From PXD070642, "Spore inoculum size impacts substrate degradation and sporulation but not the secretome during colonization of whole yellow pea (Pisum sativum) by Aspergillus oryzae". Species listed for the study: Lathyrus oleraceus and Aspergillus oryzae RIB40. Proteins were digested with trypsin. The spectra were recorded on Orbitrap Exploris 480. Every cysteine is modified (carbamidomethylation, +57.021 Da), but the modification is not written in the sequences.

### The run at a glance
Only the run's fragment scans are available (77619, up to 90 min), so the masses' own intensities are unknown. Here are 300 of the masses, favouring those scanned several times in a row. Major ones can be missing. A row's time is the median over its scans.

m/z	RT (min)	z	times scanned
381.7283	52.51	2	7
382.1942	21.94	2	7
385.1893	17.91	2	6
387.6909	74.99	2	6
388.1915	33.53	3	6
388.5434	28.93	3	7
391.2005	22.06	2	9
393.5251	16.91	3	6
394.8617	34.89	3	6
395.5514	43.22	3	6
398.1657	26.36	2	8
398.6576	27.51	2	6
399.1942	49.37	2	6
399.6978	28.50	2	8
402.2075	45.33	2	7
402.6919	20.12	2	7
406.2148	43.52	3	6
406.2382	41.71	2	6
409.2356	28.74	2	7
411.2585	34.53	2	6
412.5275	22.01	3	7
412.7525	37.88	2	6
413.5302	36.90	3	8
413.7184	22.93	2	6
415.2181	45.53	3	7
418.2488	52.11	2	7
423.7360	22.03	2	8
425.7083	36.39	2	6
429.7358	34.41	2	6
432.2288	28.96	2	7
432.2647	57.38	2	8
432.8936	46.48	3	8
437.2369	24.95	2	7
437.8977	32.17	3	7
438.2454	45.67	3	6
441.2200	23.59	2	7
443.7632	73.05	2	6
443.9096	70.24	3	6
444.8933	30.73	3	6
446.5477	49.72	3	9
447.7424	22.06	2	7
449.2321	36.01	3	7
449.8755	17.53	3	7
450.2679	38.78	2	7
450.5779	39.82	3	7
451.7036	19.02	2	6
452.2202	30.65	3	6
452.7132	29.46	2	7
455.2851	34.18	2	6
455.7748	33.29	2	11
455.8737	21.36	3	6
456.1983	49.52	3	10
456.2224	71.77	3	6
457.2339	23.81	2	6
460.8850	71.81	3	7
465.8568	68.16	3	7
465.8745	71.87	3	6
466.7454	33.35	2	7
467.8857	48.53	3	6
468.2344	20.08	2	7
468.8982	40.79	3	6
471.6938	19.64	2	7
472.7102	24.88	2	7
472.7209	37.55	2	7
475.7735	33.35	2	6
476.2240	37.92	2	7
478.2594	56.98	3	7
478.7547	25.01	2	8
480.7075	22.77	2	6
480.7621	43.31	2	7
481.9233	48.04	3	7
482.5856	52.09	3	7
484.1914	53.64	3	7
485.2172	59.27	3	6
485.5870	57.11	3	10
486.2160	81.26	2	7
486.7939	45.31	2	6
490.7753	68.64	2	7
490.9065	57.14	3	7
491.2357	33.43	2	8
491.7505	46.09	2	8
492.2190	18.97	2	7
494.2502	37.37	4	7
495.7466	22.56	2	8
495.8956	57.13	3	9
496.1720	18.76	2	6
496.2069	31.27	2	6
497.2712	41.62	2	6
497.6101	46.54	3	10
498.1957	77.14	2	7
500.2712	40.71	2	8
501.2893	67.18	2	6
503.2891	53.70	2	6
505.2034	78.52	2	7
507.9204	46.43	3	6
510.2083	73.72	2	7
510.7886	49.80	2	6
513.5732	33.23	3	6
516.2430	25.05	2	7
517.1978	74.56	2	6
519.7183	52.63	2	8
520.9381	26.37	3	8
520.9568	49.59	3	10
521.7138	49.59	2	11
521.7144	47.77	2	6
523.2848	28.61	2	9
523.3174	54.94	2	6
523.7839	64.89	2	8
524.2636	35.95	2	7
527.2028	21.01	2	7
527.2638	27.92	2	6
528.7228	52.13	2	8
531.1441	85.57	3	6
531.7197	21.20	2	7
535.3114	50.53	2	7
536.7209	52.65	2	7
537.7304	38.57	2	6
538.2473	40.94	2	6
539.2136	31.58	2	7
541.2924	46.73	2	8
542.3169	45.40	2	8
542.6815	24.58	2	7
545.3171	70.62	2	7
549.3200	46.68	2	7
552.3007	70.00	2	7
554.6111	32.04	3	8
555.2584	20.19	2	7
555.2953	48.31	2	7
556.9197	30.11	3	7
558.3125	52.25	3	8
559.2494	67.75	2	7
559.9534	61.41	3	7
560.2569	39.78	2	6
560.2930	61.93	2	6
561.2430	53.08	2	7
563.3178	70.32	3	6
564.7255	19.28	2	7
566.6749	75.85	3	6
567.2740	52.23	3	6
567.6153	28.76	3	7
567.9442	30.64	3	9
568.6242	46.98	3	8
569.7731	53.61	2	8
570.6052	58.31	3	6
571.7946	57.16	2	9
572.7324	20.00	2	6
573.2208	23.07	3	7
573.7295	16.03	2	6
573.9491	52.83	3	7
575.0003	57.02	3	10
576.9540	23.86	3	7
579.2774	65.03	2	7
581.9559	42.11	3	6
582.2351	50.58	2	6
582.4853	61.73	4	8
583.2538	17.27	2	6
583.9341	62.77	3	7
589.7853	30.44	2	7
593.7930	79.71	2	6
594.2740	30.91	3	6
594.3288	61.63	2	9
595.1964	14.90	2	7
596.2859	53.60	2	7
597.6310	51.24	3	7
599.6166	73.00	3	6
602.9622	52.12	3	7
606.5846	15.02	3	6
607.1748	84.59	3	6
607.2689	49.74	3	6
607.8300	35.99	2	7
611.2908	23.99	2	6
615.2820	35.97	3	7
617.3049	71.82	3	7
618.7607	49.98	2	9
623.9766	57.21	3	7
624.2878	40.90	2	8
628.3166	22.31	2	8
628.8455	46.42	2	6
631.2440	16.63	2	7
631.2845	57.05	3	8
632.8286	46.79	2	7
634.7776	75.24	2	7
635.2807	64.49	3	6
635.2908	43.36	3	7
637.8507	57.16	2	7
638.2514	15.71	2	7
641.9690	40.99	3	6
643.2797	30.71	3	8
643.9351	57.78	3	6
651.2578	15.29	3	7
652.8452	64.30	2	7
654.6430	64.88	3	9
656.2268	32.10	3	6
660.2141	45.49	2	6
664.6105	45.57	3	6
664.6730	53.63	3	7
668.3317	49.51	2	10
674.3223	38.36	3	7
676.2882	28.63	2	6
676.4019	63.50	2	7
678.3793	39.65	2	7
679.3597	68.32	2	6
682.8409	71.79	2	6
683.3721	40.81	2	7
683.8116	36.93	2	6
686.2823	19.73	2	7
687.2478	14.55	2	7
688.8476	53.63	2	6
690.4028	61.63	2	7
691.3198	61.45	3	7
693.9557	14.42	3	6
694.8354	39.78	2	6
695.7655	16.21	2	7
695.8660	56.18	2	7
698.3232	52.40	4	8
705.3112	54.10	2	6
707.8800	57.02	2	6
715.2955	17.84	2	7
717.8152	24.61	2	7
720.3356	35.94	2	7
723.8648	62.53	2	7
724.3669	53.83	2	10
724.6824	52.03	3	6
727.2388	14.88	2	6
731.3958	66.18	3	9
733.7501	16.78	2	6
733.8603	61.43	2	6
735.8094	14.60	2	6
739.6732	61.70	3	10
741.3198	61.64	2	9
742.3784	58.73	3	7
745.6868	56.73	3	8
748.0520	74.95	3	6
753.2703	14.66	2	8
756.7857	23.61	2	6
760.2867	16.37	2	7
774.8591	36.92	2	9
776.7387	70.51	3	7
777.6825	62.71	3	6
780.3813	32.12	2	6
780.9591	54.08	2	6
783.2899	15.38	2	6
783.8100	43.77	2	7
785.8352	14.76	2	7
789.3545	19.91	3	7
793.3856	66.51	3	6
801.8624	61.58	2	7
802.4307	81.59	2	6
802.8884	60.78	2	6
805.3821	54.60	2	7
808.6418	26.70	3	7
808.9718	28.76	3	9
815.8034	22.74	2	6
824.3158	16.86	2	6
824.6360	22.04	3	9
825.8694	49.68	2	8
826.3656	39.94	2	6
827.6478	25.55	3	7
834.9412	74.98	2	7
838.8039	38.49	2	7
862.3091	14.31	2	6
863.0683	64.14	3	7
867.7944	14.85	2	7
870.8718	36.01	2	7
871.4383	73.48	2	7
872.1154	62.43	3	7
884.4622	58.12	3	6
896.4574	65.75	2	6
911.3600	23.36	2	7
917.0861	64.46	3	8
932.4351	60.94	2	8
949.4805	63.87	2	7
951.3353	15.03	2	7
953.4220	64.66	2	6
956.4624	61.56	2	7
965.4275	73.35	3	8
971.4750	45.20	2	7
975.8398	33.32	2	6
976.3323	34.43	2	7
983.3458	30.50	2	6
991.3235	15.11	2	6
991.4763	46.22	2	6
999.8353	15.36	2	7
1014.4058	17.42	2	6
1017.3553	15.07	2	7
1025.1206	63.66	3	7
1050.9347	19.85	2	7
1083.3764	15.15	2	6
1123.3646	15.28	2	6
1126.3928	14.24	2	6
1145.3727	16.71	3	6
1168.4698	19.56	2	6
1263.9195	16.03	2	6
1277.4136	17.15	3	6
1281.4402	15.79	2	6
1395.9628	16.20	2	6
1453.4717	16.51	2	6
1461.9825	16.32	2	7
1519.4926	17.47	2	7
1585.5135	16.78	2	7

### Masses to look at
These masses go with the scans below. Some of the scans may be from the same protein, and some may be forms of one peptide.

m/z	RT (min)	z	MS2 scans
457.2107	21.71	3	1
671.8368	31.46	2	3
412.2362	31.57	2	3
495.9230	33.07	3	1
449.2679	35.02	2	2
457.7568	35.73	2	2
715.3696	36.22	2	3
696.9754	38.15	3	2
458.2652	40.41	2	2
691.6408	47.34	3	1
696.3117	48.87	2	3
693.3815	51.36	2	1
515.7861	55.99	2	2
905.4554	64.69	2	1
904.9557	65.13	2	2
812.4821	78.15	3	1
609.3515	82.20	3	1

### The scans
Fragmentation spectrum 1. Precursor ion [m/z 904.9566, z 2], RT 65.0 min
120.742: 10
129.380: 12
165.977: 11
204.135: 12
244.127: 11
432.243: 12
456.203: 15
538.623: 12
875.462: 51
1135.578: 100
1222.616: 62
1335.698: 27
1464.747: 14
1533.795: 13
Fragment assignments: 204.14: y2 +GK, 432.24: y4 +LD, 875.46: y8, 1135.58: y10 +PY, 1222.62: y11 +S, 1335.70: y12 +L, 1464.75: y13 +E, 244.13: b3 +VGS, 456.20: b5-H2O
Candidate: VGSTELSPYPQAFLDGK, 99%

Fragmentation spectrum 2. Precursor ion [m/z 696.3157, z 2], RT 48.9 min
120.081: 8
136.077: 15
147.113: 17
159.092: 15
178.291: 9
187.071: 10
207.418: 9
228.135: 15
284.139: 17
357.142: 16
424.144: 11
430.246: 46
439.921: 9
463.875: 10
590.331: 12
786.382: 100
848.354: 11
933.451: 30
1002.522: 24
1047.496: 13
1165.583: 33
Fragment assignments: 147.11: y1 +K, 430.25: y3 +PW, 786.38: y7, 933.45: y8 +F, 1047.50: y9 +N, 187.07: b2 +AD, 284.14: internal PW, 357.14: internal PSGD, 120.08: imm F, 159.09: imm W
Candidate: ADGTNFPSGDPWK, 99%

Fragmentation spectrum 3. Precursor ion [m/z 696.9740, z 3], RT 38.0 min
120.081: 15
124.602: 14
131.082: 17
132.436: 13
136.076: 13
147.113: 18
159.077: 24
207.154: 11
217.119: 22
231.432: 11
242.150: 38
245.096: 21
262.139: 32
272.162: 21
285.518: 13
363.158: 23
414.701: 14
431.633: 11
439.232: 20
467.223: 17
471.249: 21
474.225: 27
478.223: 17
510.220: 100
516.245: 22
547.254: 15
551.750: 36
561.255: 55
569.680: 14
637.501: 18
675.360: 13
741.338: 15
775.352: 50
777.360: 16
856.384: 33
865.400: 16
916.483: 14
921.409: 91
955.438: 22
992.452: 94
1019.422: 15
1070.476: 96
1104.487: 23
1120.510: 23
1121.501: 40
Fragment assignments: 147.11: y1 +K, 262.14: y2 +D, 474.23: y4 +PD, 561.26: y5 +S, 775.35: y7 +DV, 1019.42: y9 +PM(ox), 510.22: y9++, 467.22: b4, 856.38: b7 +PEY, 955.44: b8 +V, 478.22: b8++, 1070.48: b9 +D, 439.23: a4, 136.08: imm Y
Candidate: ITDHPEYVDPM(ox)DVSPDDK, 99%

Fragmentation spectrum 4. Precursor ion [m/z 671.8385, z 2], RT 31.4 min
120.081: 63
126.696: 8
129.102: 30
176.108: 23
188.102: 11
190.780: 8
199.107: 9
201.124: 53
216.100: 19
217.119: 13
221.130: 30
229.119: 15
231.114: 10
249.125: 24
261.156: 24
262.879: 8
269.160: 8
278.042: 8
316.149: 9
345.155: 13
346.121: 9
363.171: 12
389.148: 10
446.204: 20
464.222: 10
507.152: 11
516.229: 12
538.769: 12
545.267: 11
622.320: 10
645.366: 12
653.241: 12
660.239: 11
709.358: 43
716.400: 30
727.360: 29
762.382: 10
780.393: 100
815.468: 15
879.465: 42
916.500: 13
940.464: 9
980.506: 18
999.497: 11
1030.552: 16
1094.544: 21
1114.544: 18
Fragment assignments: 261.16: y2 +NK, 622.32: y5 +M(ox)TI, 709.36: y6 +S, 780.39: y7 +A, 879.47: y8 +V, 980.51: y9 +T, 1094.54: y10 +N, 249.13: b2 +FT, 363.17: b3 +N, 464.22: b4 +T, 129.10: y1-H2O, 716.40: y7-CH4SO, 762.38: y7-H2O, 815.47: y8-CH4SO, 1030.55: y10-CH4SO, 538.77: y10-H2O++, 231.11: b2-H2O, 345.16: b3-H2O, 446.20: b4-H2O, 545.27: b5-H2O, 221.13: a2, 188.10: internal TN-CO, 201.12: internal TV, 216.10: internal TN, 120.08: imm F
Candidate: FTNTVASM(ox)TINK, 99%

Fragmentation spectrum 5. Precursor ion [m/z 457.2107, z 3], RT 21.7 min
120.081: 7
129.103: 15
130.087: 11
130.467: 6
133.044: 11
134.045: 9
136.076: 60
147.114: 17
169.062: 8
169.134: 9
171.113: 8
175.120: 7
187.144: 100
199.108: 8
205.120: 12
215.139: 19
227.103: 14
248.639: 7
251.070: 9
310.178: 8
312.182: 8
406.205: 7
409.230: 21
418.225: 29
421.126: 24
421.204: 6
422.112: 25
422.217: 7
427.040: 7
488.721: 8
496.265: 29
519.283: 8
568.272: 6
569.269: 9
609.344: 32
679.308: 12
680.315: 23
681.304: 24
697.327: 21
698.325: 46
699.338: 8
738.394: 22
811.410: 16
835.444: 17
Fragment assignments: 175.12: y1 +R, 312.18: y2 +H, 409.23: y3 +P, 205.12: y3++, 496.27: y4 +S, 248.64: y4++, 609.34: y5 +I, 738.39: y6 +E, 835.44: y7 +P, 418.23: y7++, 169.06: b2-H2O, 133.04: imm C(cam)
Candidate: EGSCTPEISPHR, 99%

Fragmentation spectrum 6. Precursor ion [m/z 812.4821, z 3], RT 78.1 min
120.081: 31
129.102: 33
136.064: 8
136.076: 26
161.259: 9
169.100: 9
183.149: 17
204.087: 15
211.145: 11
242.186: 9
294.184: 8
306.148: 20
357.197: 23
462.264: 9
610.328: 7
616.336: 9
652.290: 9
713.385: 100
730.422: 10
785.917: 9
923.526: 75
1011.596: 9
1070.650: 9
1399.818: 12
Fragment assignments: 616.34: y6, 713.39: y7 +P, 357.20: y7++, 923.53: y9 +PL, 462.26: y9++, 242.19: b2 +LK, 1070.65: b10, 1399.82: b13 +VTE, 129.10: y1-H2O, 183.15: internal PI-CO, 211.15: internal PI, 294.18: internal PPV
Candidate: LKPPVPEPIVVTELPLPPVADSK, 90%

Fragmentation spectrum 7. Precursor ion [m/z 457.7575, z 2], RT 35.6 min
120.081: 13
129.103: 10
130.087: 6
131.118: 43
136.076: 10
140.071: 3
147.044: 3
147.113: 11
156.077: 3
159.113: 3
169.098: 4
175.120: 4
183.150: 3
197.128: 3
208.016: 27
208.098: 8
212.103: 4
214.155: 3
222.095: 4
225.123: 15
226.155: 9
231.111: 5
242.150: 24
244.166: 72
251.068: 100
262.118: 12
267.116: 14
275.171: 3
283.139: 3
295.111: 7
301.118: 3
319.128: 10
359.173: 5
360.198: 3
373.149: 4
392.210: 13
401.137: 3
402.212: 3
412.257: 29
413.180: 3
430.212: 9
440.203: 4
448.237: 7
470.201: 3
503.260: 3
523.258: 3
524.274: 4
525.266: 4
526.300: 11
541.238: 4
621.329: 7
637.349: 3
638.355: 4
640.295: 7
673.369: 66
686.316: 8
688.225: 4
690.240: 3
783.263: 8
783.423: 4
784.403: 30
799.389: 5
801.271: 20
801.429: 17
Fragment assignments: 147.11: y1 +K, 244.17: y2 +P, 412.26: y4 +PA, 526.30: y5 +N, 673.37: y6 +F, 801.43: y7 +Q, 242.15: b2 +LQ, 503.26: b4 +FN, 129.10: y1-H2O, 130.09: y1-NH3, 226.16: y2-H2O, 784.40: y7-NH3, 225.12: b2-NH3, 214.16: a2, 169.10: internal PA, 212.10: internal NP, 262.12: internal FN, 283.14: internal NPA, 359.17: internal FNP, 430.21: internal FNPA, 120.08: imm F
Candidate: LQFNPAPK, 99%

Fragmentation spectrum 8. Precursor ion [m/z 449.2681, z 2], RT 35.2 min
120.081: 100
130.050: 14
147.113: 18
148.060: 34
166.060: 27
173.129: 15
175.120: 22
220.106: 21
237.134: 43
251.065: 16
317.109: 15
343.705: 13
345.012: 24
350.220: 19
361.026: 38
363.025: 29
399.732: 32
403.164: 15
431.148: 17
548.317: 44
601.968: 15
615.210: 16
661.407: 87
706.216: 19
Fragment assignments: 175.12: y1 +R, 548.32: y4 +YPI, 661.41: y5 +I, 399.73: y6++ +H, 237.13: b2 +VH, 350.22: b3 +I
Candidate: VHIYPIR, 90%

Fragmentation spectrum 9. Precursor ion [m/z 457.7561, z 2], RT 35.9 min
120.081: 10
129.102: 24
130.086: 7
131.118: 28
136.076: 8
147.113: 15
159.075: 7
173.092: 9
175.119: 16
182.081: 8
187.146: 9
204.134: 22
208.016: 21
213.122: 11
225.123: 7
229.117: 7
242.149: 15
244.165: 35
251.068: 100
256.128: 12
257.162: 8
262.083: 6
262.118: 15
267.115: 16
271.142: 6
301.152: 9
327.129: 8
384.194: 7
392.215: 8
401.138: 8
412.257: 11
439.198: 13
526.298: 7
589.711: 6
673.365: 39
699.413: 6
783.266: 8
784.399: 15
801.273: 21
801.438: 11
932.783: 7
The same precursor as scan 7 and at about the same time. Recurring here: that scan's b2, y1, y2, y4, y5, y6 and y7.
Fragment assignments: 147.11: y1 +K, 244.17: y2 +P, 412.26: y4 +PA, 526.30: y5 +N, 673.37: y6 +F, 801.44: y7 +Q, 242.15: b2 +LQ, 129.10: y1-H2O, 130.09: y1-NH3, 784.40: y7-NH3, 225.12: b2-NH3, 120.08: imm F
Candidate: LQFNPAPK, 99%

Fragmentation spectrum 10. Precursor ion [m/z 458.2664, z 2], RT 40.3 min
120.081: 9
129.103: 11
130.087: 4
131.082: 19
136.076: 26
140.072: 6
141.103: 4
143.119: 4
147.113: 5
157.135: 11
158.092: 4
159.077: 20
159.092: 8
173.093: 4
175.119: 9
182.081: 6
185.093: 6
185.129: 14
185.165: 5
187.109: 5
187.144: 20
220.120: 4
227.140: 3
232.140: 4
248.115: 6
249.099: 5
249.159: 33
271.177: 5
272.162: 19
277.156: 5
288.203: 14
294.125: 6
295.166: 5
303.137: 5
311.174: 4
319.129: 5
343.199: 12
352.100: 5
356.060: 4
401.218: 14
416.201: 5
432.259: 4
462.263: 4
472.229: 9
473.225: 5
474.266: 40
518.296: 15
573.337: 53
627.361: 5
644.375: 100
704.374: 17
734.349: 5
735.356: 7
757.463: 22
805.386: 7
Fragment assignments: 175.12: y1 +R, 288.20: y2 +L, 474.27: y4 +GE, 573.34: y5 +V, 644.38: y6 +A, 757.46: y7 +I, 159.08: b2 +SA, 272.16: b3 +I, 343.20: b4 +A, 158.09: y1-NH3, 271.18: y2-NH3, 131.08: a2, 157.14: internal AI-CO, 185.13: internal AI
Candidate: SAIAVGELR, 95%

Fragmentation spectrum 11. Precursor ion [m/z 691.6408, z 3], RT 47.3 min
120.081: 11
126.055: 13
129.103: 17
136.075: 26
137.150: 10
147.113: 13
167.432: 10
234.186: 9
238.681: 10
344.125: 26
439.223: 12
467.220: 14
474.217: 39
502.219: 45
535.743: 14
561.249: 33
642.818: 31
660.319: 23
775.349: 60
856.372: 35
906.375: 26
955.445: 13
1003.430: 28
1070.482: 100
Relative to scan 3, the neutral mass is about 16.00 Da lighter. Shared peaks include scan 3's b4, b7, b8, b9, y1, y4, y5 and y7. Shifted by that mass, divided by the ion's charge: scan 3's y9 to 1003.43, y9++ to 502.22.
Fragment assignments: 147.11: y1 +K, 474.22: y4 +PDD, 561.25: y5 +S, 660.32: y6 +V, 775.35: y7 +D, 906.38: y8 +M, 1003.43: y9 +P, 502.22: y9++, 467.22: b4, 856.37: b7 +PEY, 955.45: b8 +V, 1070.48: b9 +D, 535.74: b9++, 129.10: y1-H2O, 344.13: internal DPM, 136.08: imm Y
Candidate: ITDHPEYVDPMDVSPDDK, 99%

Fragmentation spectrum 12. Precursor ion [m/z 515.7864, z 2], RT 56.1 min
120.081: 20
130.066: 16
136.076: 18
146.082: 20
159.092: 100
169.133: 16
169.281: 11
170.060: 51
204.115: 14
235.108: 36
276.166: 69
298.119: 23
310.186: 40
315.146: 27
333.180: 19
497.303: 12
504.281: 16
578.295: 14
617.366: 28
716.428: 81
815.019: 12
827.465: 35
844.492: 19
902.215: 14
Fragment assignments: 276.17: y2 +TR, 504.28: y4 +LD, 617.37: y5 +I, 716.43: y6 +V, 844.49: y7 +Q, 315.15: b2 +WQ, 827.47: y7-NH3, 298.12: b2-NH3, 159.09: imm W
Candidate: WQVILDTR, 99%

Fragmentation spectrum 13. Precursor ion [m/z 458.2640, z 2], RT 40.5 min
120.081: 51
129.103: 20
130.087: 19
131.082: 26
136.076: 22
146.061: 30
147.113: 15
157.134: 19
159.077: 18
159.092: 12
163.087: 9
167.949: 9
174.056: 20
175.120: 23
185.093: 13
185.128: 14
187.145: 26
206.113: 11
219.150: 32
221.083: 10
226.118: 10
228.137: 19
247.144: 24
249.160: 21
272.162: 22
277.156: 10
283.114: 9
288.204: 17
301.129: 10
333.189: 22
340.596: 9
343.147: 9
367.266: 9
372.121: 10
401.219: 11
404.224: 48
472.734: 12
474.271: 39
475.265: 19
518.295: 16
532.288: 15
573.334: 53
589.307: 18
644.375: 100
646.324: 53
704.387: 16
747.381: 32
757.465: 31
Same precursor as scan 10 and at about the same time. The peaks in common include scan 10's b2, b3, y1, y2, y4, y5, y6 and y7.
Fragment assignments: 175.12: y1 +R, 288.20: y2 +L, 474.27: y4 +GE, 573.33: y5 +V, 644.38: y6 +A, 757.47: y7 +I, 159.08: b2 +SA, 272.16: b3 +I, 131.08: a2, 228.14: internal AVG
Candidate: SAIAVGELR, 90%

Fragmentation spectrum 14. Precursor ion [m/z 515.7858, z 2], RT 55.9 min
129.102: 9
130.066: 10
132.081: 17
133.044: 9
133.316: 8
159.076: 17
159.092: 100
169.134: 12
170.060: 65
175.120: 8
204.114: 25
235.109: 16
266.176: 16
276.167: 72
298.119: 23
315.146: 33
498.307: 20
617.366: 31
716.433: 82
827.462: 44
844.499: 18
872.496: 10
Same precursor as scan 12 and at about the same time. Recurring here: scan 12's b2, y2, y5, y6 and y7.
Fragment assignments: 175.12: y1 +R, 276.17: y2 +T, 617.37: y5 +ILD, 716.43: y6 +V, 844.50: y7 +Q, 315.15: b2 +WQ, 827.46: y7-NH3, 298.12: b2-NH3, 159.09: imm W
Candidate: WQVILDTR, 99%

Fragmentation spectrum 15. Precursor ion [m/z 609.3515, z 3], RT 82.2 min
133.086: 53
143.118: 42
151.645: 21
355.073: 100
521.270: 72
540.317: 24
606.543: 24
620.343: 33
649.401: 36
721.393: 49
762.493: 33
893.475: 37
Fragment assignments: 521.27: y5, 620.34: y6 +V, 721.39: y7 +T, 893.48: y9 +AT, 143.12: a2
Candidate: GIPPIIDLIATTVASSTR picked at isotope +1, 60%

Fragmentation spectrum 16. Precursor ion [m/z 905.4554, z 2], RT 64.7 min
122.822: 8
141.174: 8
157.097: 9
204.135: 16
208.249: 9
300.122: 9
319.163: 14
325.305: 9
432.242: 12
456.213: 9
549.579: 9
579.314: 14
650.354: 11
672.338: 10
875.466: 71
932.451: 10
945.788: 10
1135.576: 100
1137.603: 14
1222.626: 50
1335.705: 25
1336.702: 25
Fragment assignments: 204.14: y2 +GK, 319.16: y3 +D, 432.24: y4 +L, 579.31: y5 +F, 650.35: y6 +A, 875.47: y8 +PQ, 1135.58: y10 +PY, 1222.63: y11 +S, 1335.71: y12 +L, 157.10: b2 +VG, 456.21: b5-H2O, 672.34: internal PQAFLD, 1336.70: y12 isotope
Candidate: VGSTELSPYPQAFLDGK picked at isotope +1, 99%

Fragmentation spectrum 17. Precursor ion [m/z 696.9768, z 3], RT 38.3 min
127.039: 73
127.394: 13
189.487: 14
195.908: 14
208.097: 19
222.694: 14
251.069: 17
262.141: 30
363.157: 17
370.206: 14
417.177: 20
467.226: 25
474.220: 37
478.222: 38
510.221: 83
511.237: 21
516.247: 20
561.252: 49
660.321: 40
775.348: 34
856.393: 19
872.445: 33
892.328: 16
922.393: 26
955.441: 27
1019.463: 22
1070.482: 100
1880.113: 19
Same precursor as scan 3 and at about the same time. Shared peaks include that scan's b4, b7, b9, y2, y4, y5, y7 and y9++.
Fragment assignments: 262.14: y2 +DK, 474.22: y4 +PD, 561.25: y5 +S, 660.32: y6 +V, 775.35: y7 +D, 510.22: y9++ +PM(ox), 467.23: b4, 856.39: b7 +PEY, 1070.48: b9 +VD, 955.44: y9-CH4SO, 478.22: y9-CH4SO++
Candidate: ITDHPEYVDPM(ox)DVSPDDK, 99%

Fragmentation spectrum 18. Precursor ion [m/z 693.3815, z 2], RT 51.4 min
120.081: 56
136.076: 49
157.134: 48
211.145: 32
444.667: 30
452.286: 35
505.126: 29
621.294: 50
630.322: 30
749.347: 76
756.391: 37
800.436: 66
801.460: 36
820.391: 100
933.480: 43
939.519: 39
Fragment assignments: 621.29: y5, 749.35: y7 +GA, 820.39: y8 +A, 933.48: y9 +L, 452.29: b5, 756.39: y8-CH4SO, 157.13: a2, 211.15: internal PL
Candidate: AIGPLLAGAPEM(ox)TK picked at isotope +1, 90%

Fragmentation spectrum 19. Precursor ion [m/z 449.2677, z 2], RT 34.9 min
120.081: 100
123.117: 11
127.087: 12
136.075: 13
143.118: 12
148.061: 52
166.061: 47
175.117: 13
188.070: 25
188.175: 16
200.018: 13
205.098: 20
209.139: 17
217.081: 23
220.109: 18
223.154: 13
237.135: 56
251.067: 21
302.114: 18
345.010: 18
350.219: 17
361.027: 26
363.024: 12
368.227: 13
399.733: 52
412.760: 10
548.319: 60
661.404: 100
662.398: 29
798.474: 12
The same precursor as scan 8 and at about the same time. Shared peaks include that scan's b2, b3, y1, y4, y5 and y6++.
Fragment assignments: 175.12: y1 +R, 548.32: y4 +YPI, 661.40: y5 +I, 798.47: y6 +H, 399.73: y6++, 237.14: b2 +VH, 350.22: b3 +I, 368.23: y3-NH3, 209.14: a2, 136.08: imm Y
Candidate: VHIYPIR, 95%

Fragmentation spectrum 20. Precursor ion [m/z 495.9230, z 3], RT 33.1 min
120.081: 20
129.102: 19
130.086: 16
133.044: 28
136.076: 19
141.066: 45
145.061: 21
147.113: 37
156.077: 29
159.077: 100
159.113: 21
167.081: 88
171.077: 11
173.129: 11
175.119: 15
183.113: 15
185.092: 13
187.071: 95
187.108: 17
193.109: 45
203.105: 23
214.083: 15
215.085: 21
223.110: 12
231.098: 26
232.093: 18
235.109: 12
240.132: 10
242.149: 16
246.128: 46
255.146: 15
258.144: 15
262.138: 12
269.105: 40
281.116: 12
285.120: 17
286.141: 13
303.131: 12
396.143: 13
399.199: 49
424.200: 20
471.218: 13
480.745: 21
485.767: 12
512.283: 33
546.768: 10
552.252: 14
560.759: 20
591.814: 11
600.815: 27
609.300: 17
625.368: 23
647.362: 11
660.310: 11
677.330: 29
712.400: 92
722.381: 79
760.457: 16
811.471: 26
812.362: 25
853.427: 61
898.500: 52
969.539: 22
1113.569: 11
Fragment assignments: 147.11: y1 +K, 262.14: y2 +D, 399.20: y3 +H, 512.28: y4 +I, 625.37: y5 +I, 712.40: y6 +S, 811.47: y7 +V, 898.50: y8 +S, 969.54: y9 +A, 600.82: y12++ +SGS, 187.07: b2 +GE, 286.14: b3 +V, 129.10: y1-H2O, 130.09: y1-NH3, 591.81: y12-H2O++, 159.08: a2, 258.14: a3, 214.08: internal SGS-H2O, 232.09: internal SGS, 303.13: internal SGSA
Candidate: GEVSGSASVSIIHDK, 99%

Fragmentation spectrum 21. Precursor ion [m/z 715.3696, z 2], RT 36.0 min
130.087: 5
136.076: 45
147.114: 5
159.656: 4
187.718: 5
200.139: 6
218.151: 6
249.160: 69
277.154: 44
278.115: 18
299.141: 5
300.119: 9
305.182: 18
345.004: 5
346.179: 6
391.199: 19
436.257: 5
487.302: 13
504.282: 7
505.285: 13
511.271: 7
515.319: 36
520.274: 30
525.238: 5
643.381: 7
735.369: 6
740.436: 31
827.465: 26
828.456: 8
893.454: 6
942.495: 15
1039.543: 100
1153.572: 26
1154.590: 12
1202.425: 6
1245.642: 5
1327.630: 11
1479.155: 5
Fragment assignments: 147.11: y1 +K, 218.15: y2 +A, 305.18: y3 +S, 515.32: y5 +PI, 643.38: y6 +Q, 740.44: y7 +P, 827.47: y8 +S, 942.50: y9 +D, 1039.54: y10 +P, 520.27: y10++, 1153.57: y11 +N, 277.15: b2 +LY, 391.20: b3 +N, 130.09: y1-NH3, 200.14: y2-H2O, 511.27: y10-H2O++, 249.16: a2, 278.12: internal YN, 300.12: internal PDS, 436.26: internal PQPI, 136.08: imm Y
Candidate: LYNPDSPQPISAK, 99%

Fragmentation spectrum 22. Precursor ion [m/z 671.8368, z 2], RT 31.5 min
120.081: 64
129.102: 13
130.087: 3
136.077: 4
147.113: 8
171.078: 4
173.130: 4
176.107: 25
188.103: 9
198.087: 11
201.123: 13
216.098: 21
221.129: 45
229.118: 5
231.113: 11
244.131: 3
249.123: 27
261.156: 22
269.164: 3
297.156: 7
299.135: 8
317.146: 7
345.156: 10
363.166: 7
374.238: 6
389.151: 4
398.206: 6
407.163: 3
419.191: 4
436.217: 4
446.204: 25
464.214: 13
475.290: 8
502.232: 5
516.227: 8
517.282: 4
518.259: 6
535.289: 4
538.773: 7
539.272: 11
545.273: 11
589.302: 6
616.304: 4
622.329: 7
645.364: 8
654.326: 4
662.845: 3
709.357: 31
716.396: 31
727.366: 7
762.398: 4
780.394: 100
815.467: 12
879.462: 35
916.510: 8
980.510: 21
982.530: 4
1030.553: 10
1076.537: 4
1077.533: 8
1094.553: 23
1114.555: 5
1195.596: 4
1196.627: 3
The same precursor as scan 4 and at about the same time. The peaks in common include scan 4's b4, y2, y5, y6, y7, y8, y9 and y10.
Fragment assignments: 147.11: y1 +K, 261.16: y2 +N, 374.24: y3 +I, 475.29: y4 +T, 622.33: y5 +M(ox), 709.36: y6 +S, 780.39: y7 +A, 879.46: y8 +V, 980.51: y9 +T, 1094.55: y10 +N, 1195.60: y11 +T, 249.12: b2 +FT, 363.17: b3 +N, 464.21: b4 +T, 129.10: y1-H2O, 130.09: y1-NH3, 244.13: y2-NH3, 716.40: y7-CH4SO, 815.47: y8-CH4SO, 916.51: y9-CH4SO, 1030.55: y10-CH4SO, 1076.54: y10-H2O, 1077.53: y10-NH3, 538.77: y10-H2O++, 539.27: y10-NH3++, 589.30: y11-H2O++, 231.11: b2-H2O, 345.16: b3-H2O, 446.20: b4-H2O, 545.27: b5-H2O, 616.30: b6-H2O, 221.13: a2, 436.22: a4, 173.13: internal TV-CO, 188.10: internal TN-CO, 198.09: internal TN-H2O, 201.12: internal TV, 216.10: internal TN, 299.14: internal TNT-H2O, 317.15: internal TNT, 407.16: internal ASM(ox)T, 120.08: imm F
Candidate: FTNTVASM(ox)TINK, 99%

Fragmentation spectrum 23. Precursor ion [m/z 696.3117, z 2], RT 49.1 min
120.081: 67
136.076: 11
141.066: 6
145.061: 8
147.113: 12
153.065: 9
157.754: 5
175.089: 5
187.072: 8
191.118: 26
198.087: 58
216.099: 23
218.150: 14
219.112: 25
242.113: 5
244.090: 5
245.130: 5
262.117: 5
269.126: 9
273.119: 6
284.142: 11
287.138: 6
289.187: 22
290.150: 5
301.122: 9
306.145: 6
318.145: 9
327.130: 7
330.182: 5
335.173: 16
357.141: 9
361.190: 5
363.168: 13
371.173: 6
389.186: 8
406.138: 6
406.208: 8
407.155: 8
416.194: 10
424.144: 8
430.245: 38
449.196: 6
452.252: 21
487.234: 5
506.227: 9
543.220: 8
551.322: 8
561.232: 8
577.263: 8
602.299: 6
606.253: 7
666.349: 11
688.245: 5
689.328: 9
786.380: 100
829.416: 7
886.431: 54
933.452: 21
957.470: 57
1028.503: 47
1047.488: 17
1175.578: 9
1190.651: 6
The same precursor as scan 2 and at about the same time. Shared peaks include scan 2's b2, y1, y3, y7, y8 and y9.
Fragment assignments: 147.11: y1 +K, 430.25: y3 +PW, 602.30: y5 +GD, 689.33: y6 +S, 786.38: y7 +P, 933.45: y8 +F, 1047.49: y9 +N, 187.07: b2 +AD, 244.09: b3 +G, 606.25: b6 +TNF, 327.13: b4-H2O, 216.10: a3, 242.11: internal PSG, 273.12: internal GTN, 357.14: internal PSGD, 363.17: internal TNF, 389.19: internal FPSG, 120.08: imm F
Candidate: ADGTNFPSGDPWK, 99%

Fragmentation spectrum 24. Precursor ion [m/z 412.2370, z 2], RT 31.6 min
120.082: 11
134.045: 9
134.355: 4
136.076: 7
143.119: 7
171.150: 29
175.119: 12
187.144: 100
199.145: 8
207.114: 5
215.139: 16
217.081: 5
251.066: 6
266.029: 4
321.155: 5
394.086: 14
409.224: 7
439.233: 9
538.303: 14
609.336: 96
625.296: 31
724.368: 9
Fragment assignments: 175.12: y1 +R, 439.23: y3 +TY, 538.30: y4 +V, 609.34: y5 +A, 215.14: b2 +TI, 321.16: y2-NH3, 187.14: a2, 136.08: imm Y
Candidate: TIAVTYR, 95%

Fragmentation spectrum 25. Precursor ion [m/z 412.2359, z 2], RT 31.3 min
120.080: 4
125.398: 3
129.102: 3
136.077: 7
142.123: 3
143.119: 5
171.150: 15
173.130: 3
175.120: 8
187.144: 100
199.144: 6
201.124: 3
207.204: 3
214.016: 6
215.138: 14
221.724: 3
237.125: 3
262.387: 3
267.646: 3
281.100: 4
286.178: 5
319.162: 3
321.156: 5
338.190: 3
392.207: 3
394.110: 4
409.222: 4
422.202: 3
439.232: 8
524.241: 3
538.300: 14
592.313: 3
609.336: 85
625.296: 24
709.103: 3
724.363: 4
Same precursor as scan 24 and at about the same time. The peaks in common include scan 24's b2, y1, y3, y4 and y5.
Fragment assignments: 175.12: y1 +R, 439.23: y3 +TY, 538.30: y4 +V, 609.34: y5 +A, 215.14: b2 +TI, 286.18: b3 +A, 321.16: y2-NH3, 422.20: y3-NH3, 592.31: y5-NH3, 187.14: a2, 173.13: internal VT-CO, 201.12: internal VT, 136.08: imm Y
Candidate: TIAVTYR, 70%

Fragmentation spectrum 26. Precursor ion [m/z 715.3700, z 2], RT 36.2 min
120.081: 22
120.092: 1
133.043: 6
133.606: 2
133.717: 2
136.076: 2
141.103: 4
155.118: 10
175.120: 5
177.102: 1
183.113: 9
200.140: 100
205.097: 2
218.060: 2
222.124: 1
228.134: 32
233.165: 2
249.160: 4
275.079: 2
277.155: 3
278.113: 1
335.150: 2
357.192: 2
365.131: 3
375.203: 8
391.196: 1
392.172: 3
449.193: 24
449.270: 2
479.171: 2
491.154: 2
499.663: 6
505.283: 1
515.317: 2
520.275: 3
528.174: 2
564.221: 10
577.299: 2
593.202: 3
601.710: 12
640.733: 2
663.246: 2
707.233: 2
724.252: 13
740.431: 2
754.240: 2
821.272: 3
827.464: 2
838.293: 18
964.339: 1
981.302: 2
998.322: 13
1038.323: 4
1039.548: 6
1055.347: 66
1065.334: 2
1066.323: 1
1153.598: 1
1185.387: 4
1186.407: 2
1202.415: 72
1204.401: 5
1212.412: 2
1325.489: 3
The same precursor as scan 21 and at about the same time. The peaks in common include scan 21's b2, b3, y5, y7, y8, y10, y10++ and y11.
Fragment assignments: 515.32: y5, 740.43: y7 +PQ, 827.46: y8 +S, 1039.55: y10 +PD, 520.28: y10++, 1153.60: y11 +N, 577.30: y11++, 277.16: b2 +LY, 391.20: b3 +N, 200.14: y2-H2O, 249.16: a2, 136.08: imm Y
Candidate: LYNPDSPQPISAK, 90%

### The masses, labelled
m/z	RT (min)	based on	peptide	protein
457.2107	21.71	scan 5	EGSCTPEISPHR	DNA, SC009 (Q2UTY5)
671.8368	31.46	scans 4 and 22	FTNTVASM(ox)TINK	DNA, SC009 (Q2UTY5)
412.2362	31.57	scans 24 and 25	TIAVTYR	DNA, SC009 (Q2UTY5)
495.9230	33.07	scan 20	GEVSGSASVSIIHDK	DNA, SC009 (Q2UTY5)
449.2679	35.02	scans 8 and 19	VHIYPIR	DNA, SC009 (Q2UTY5)
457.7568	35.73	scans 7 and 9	LQFNPAPK	DNA, SC009 (Q2UTY5)
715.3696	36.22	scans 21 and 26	LYNPDSPQPISAK	DNA, SC009 (Q2UTY5)
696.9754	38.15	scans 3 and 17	ITDHPEYVDPM(ox)DVSPDDK	DNA, SC009 (Q2UTY5)
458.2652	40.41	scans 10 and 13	SAIAVGELR	DNA, SC009 (Q2UTY5)
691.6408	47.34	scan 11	ITDHPEYVDPMDVSPDDK	DNA, SC009 (Q2UTY5)
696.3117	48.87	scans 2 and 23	ADGTNFPSGDPWK	DNA, SC009 (Q2UTY5)
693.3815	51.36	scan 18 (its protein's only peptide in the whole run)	AIGPLLAGAPEM(ox)TK picked at isotope +1	DNA, SC001 (Q2UNJ4) (rests on one peptide)
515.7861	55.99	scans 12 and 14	WQVILDTR	DNA, SC009 (Q2UTY5)
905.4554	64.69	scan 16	VGSTELSPYPQAFLDGK picked at isotope +1	DNA, SC009 (Q2UTY5)
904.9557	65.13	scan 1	VGSTELSPYPQAFLDGK	DNA, SC009 (Q2UTY5)
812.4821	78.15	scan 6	LKPPVPEPIVVTELPLPPVADSK	DNA, SC009 (Q2UTY5)
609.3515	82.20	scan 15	GIPPIIDLIATTVASSTR picked at isotope +1 (uncertain)	DNA, SC009 (Q2UTY5), if the peptide is right

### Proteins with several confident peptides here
- Scans 1, 2, 3, 4, 5, 6, 7, 8, 9, 10, 11, 12, 13, 14, 16, 17, 19, 20, 21, 22, 23, 24 and 26: 13 peptides of DNA, SC009 (AO090009000539, Q2UTY5). These scans cover residues 32-66, 117-129, 141-157, 183-189, 236-243, 260-272, 281-289, 325-350, 521-535, 543-549 and 565-576 of its 643 residues. Scans 15 and 25 may belong here too.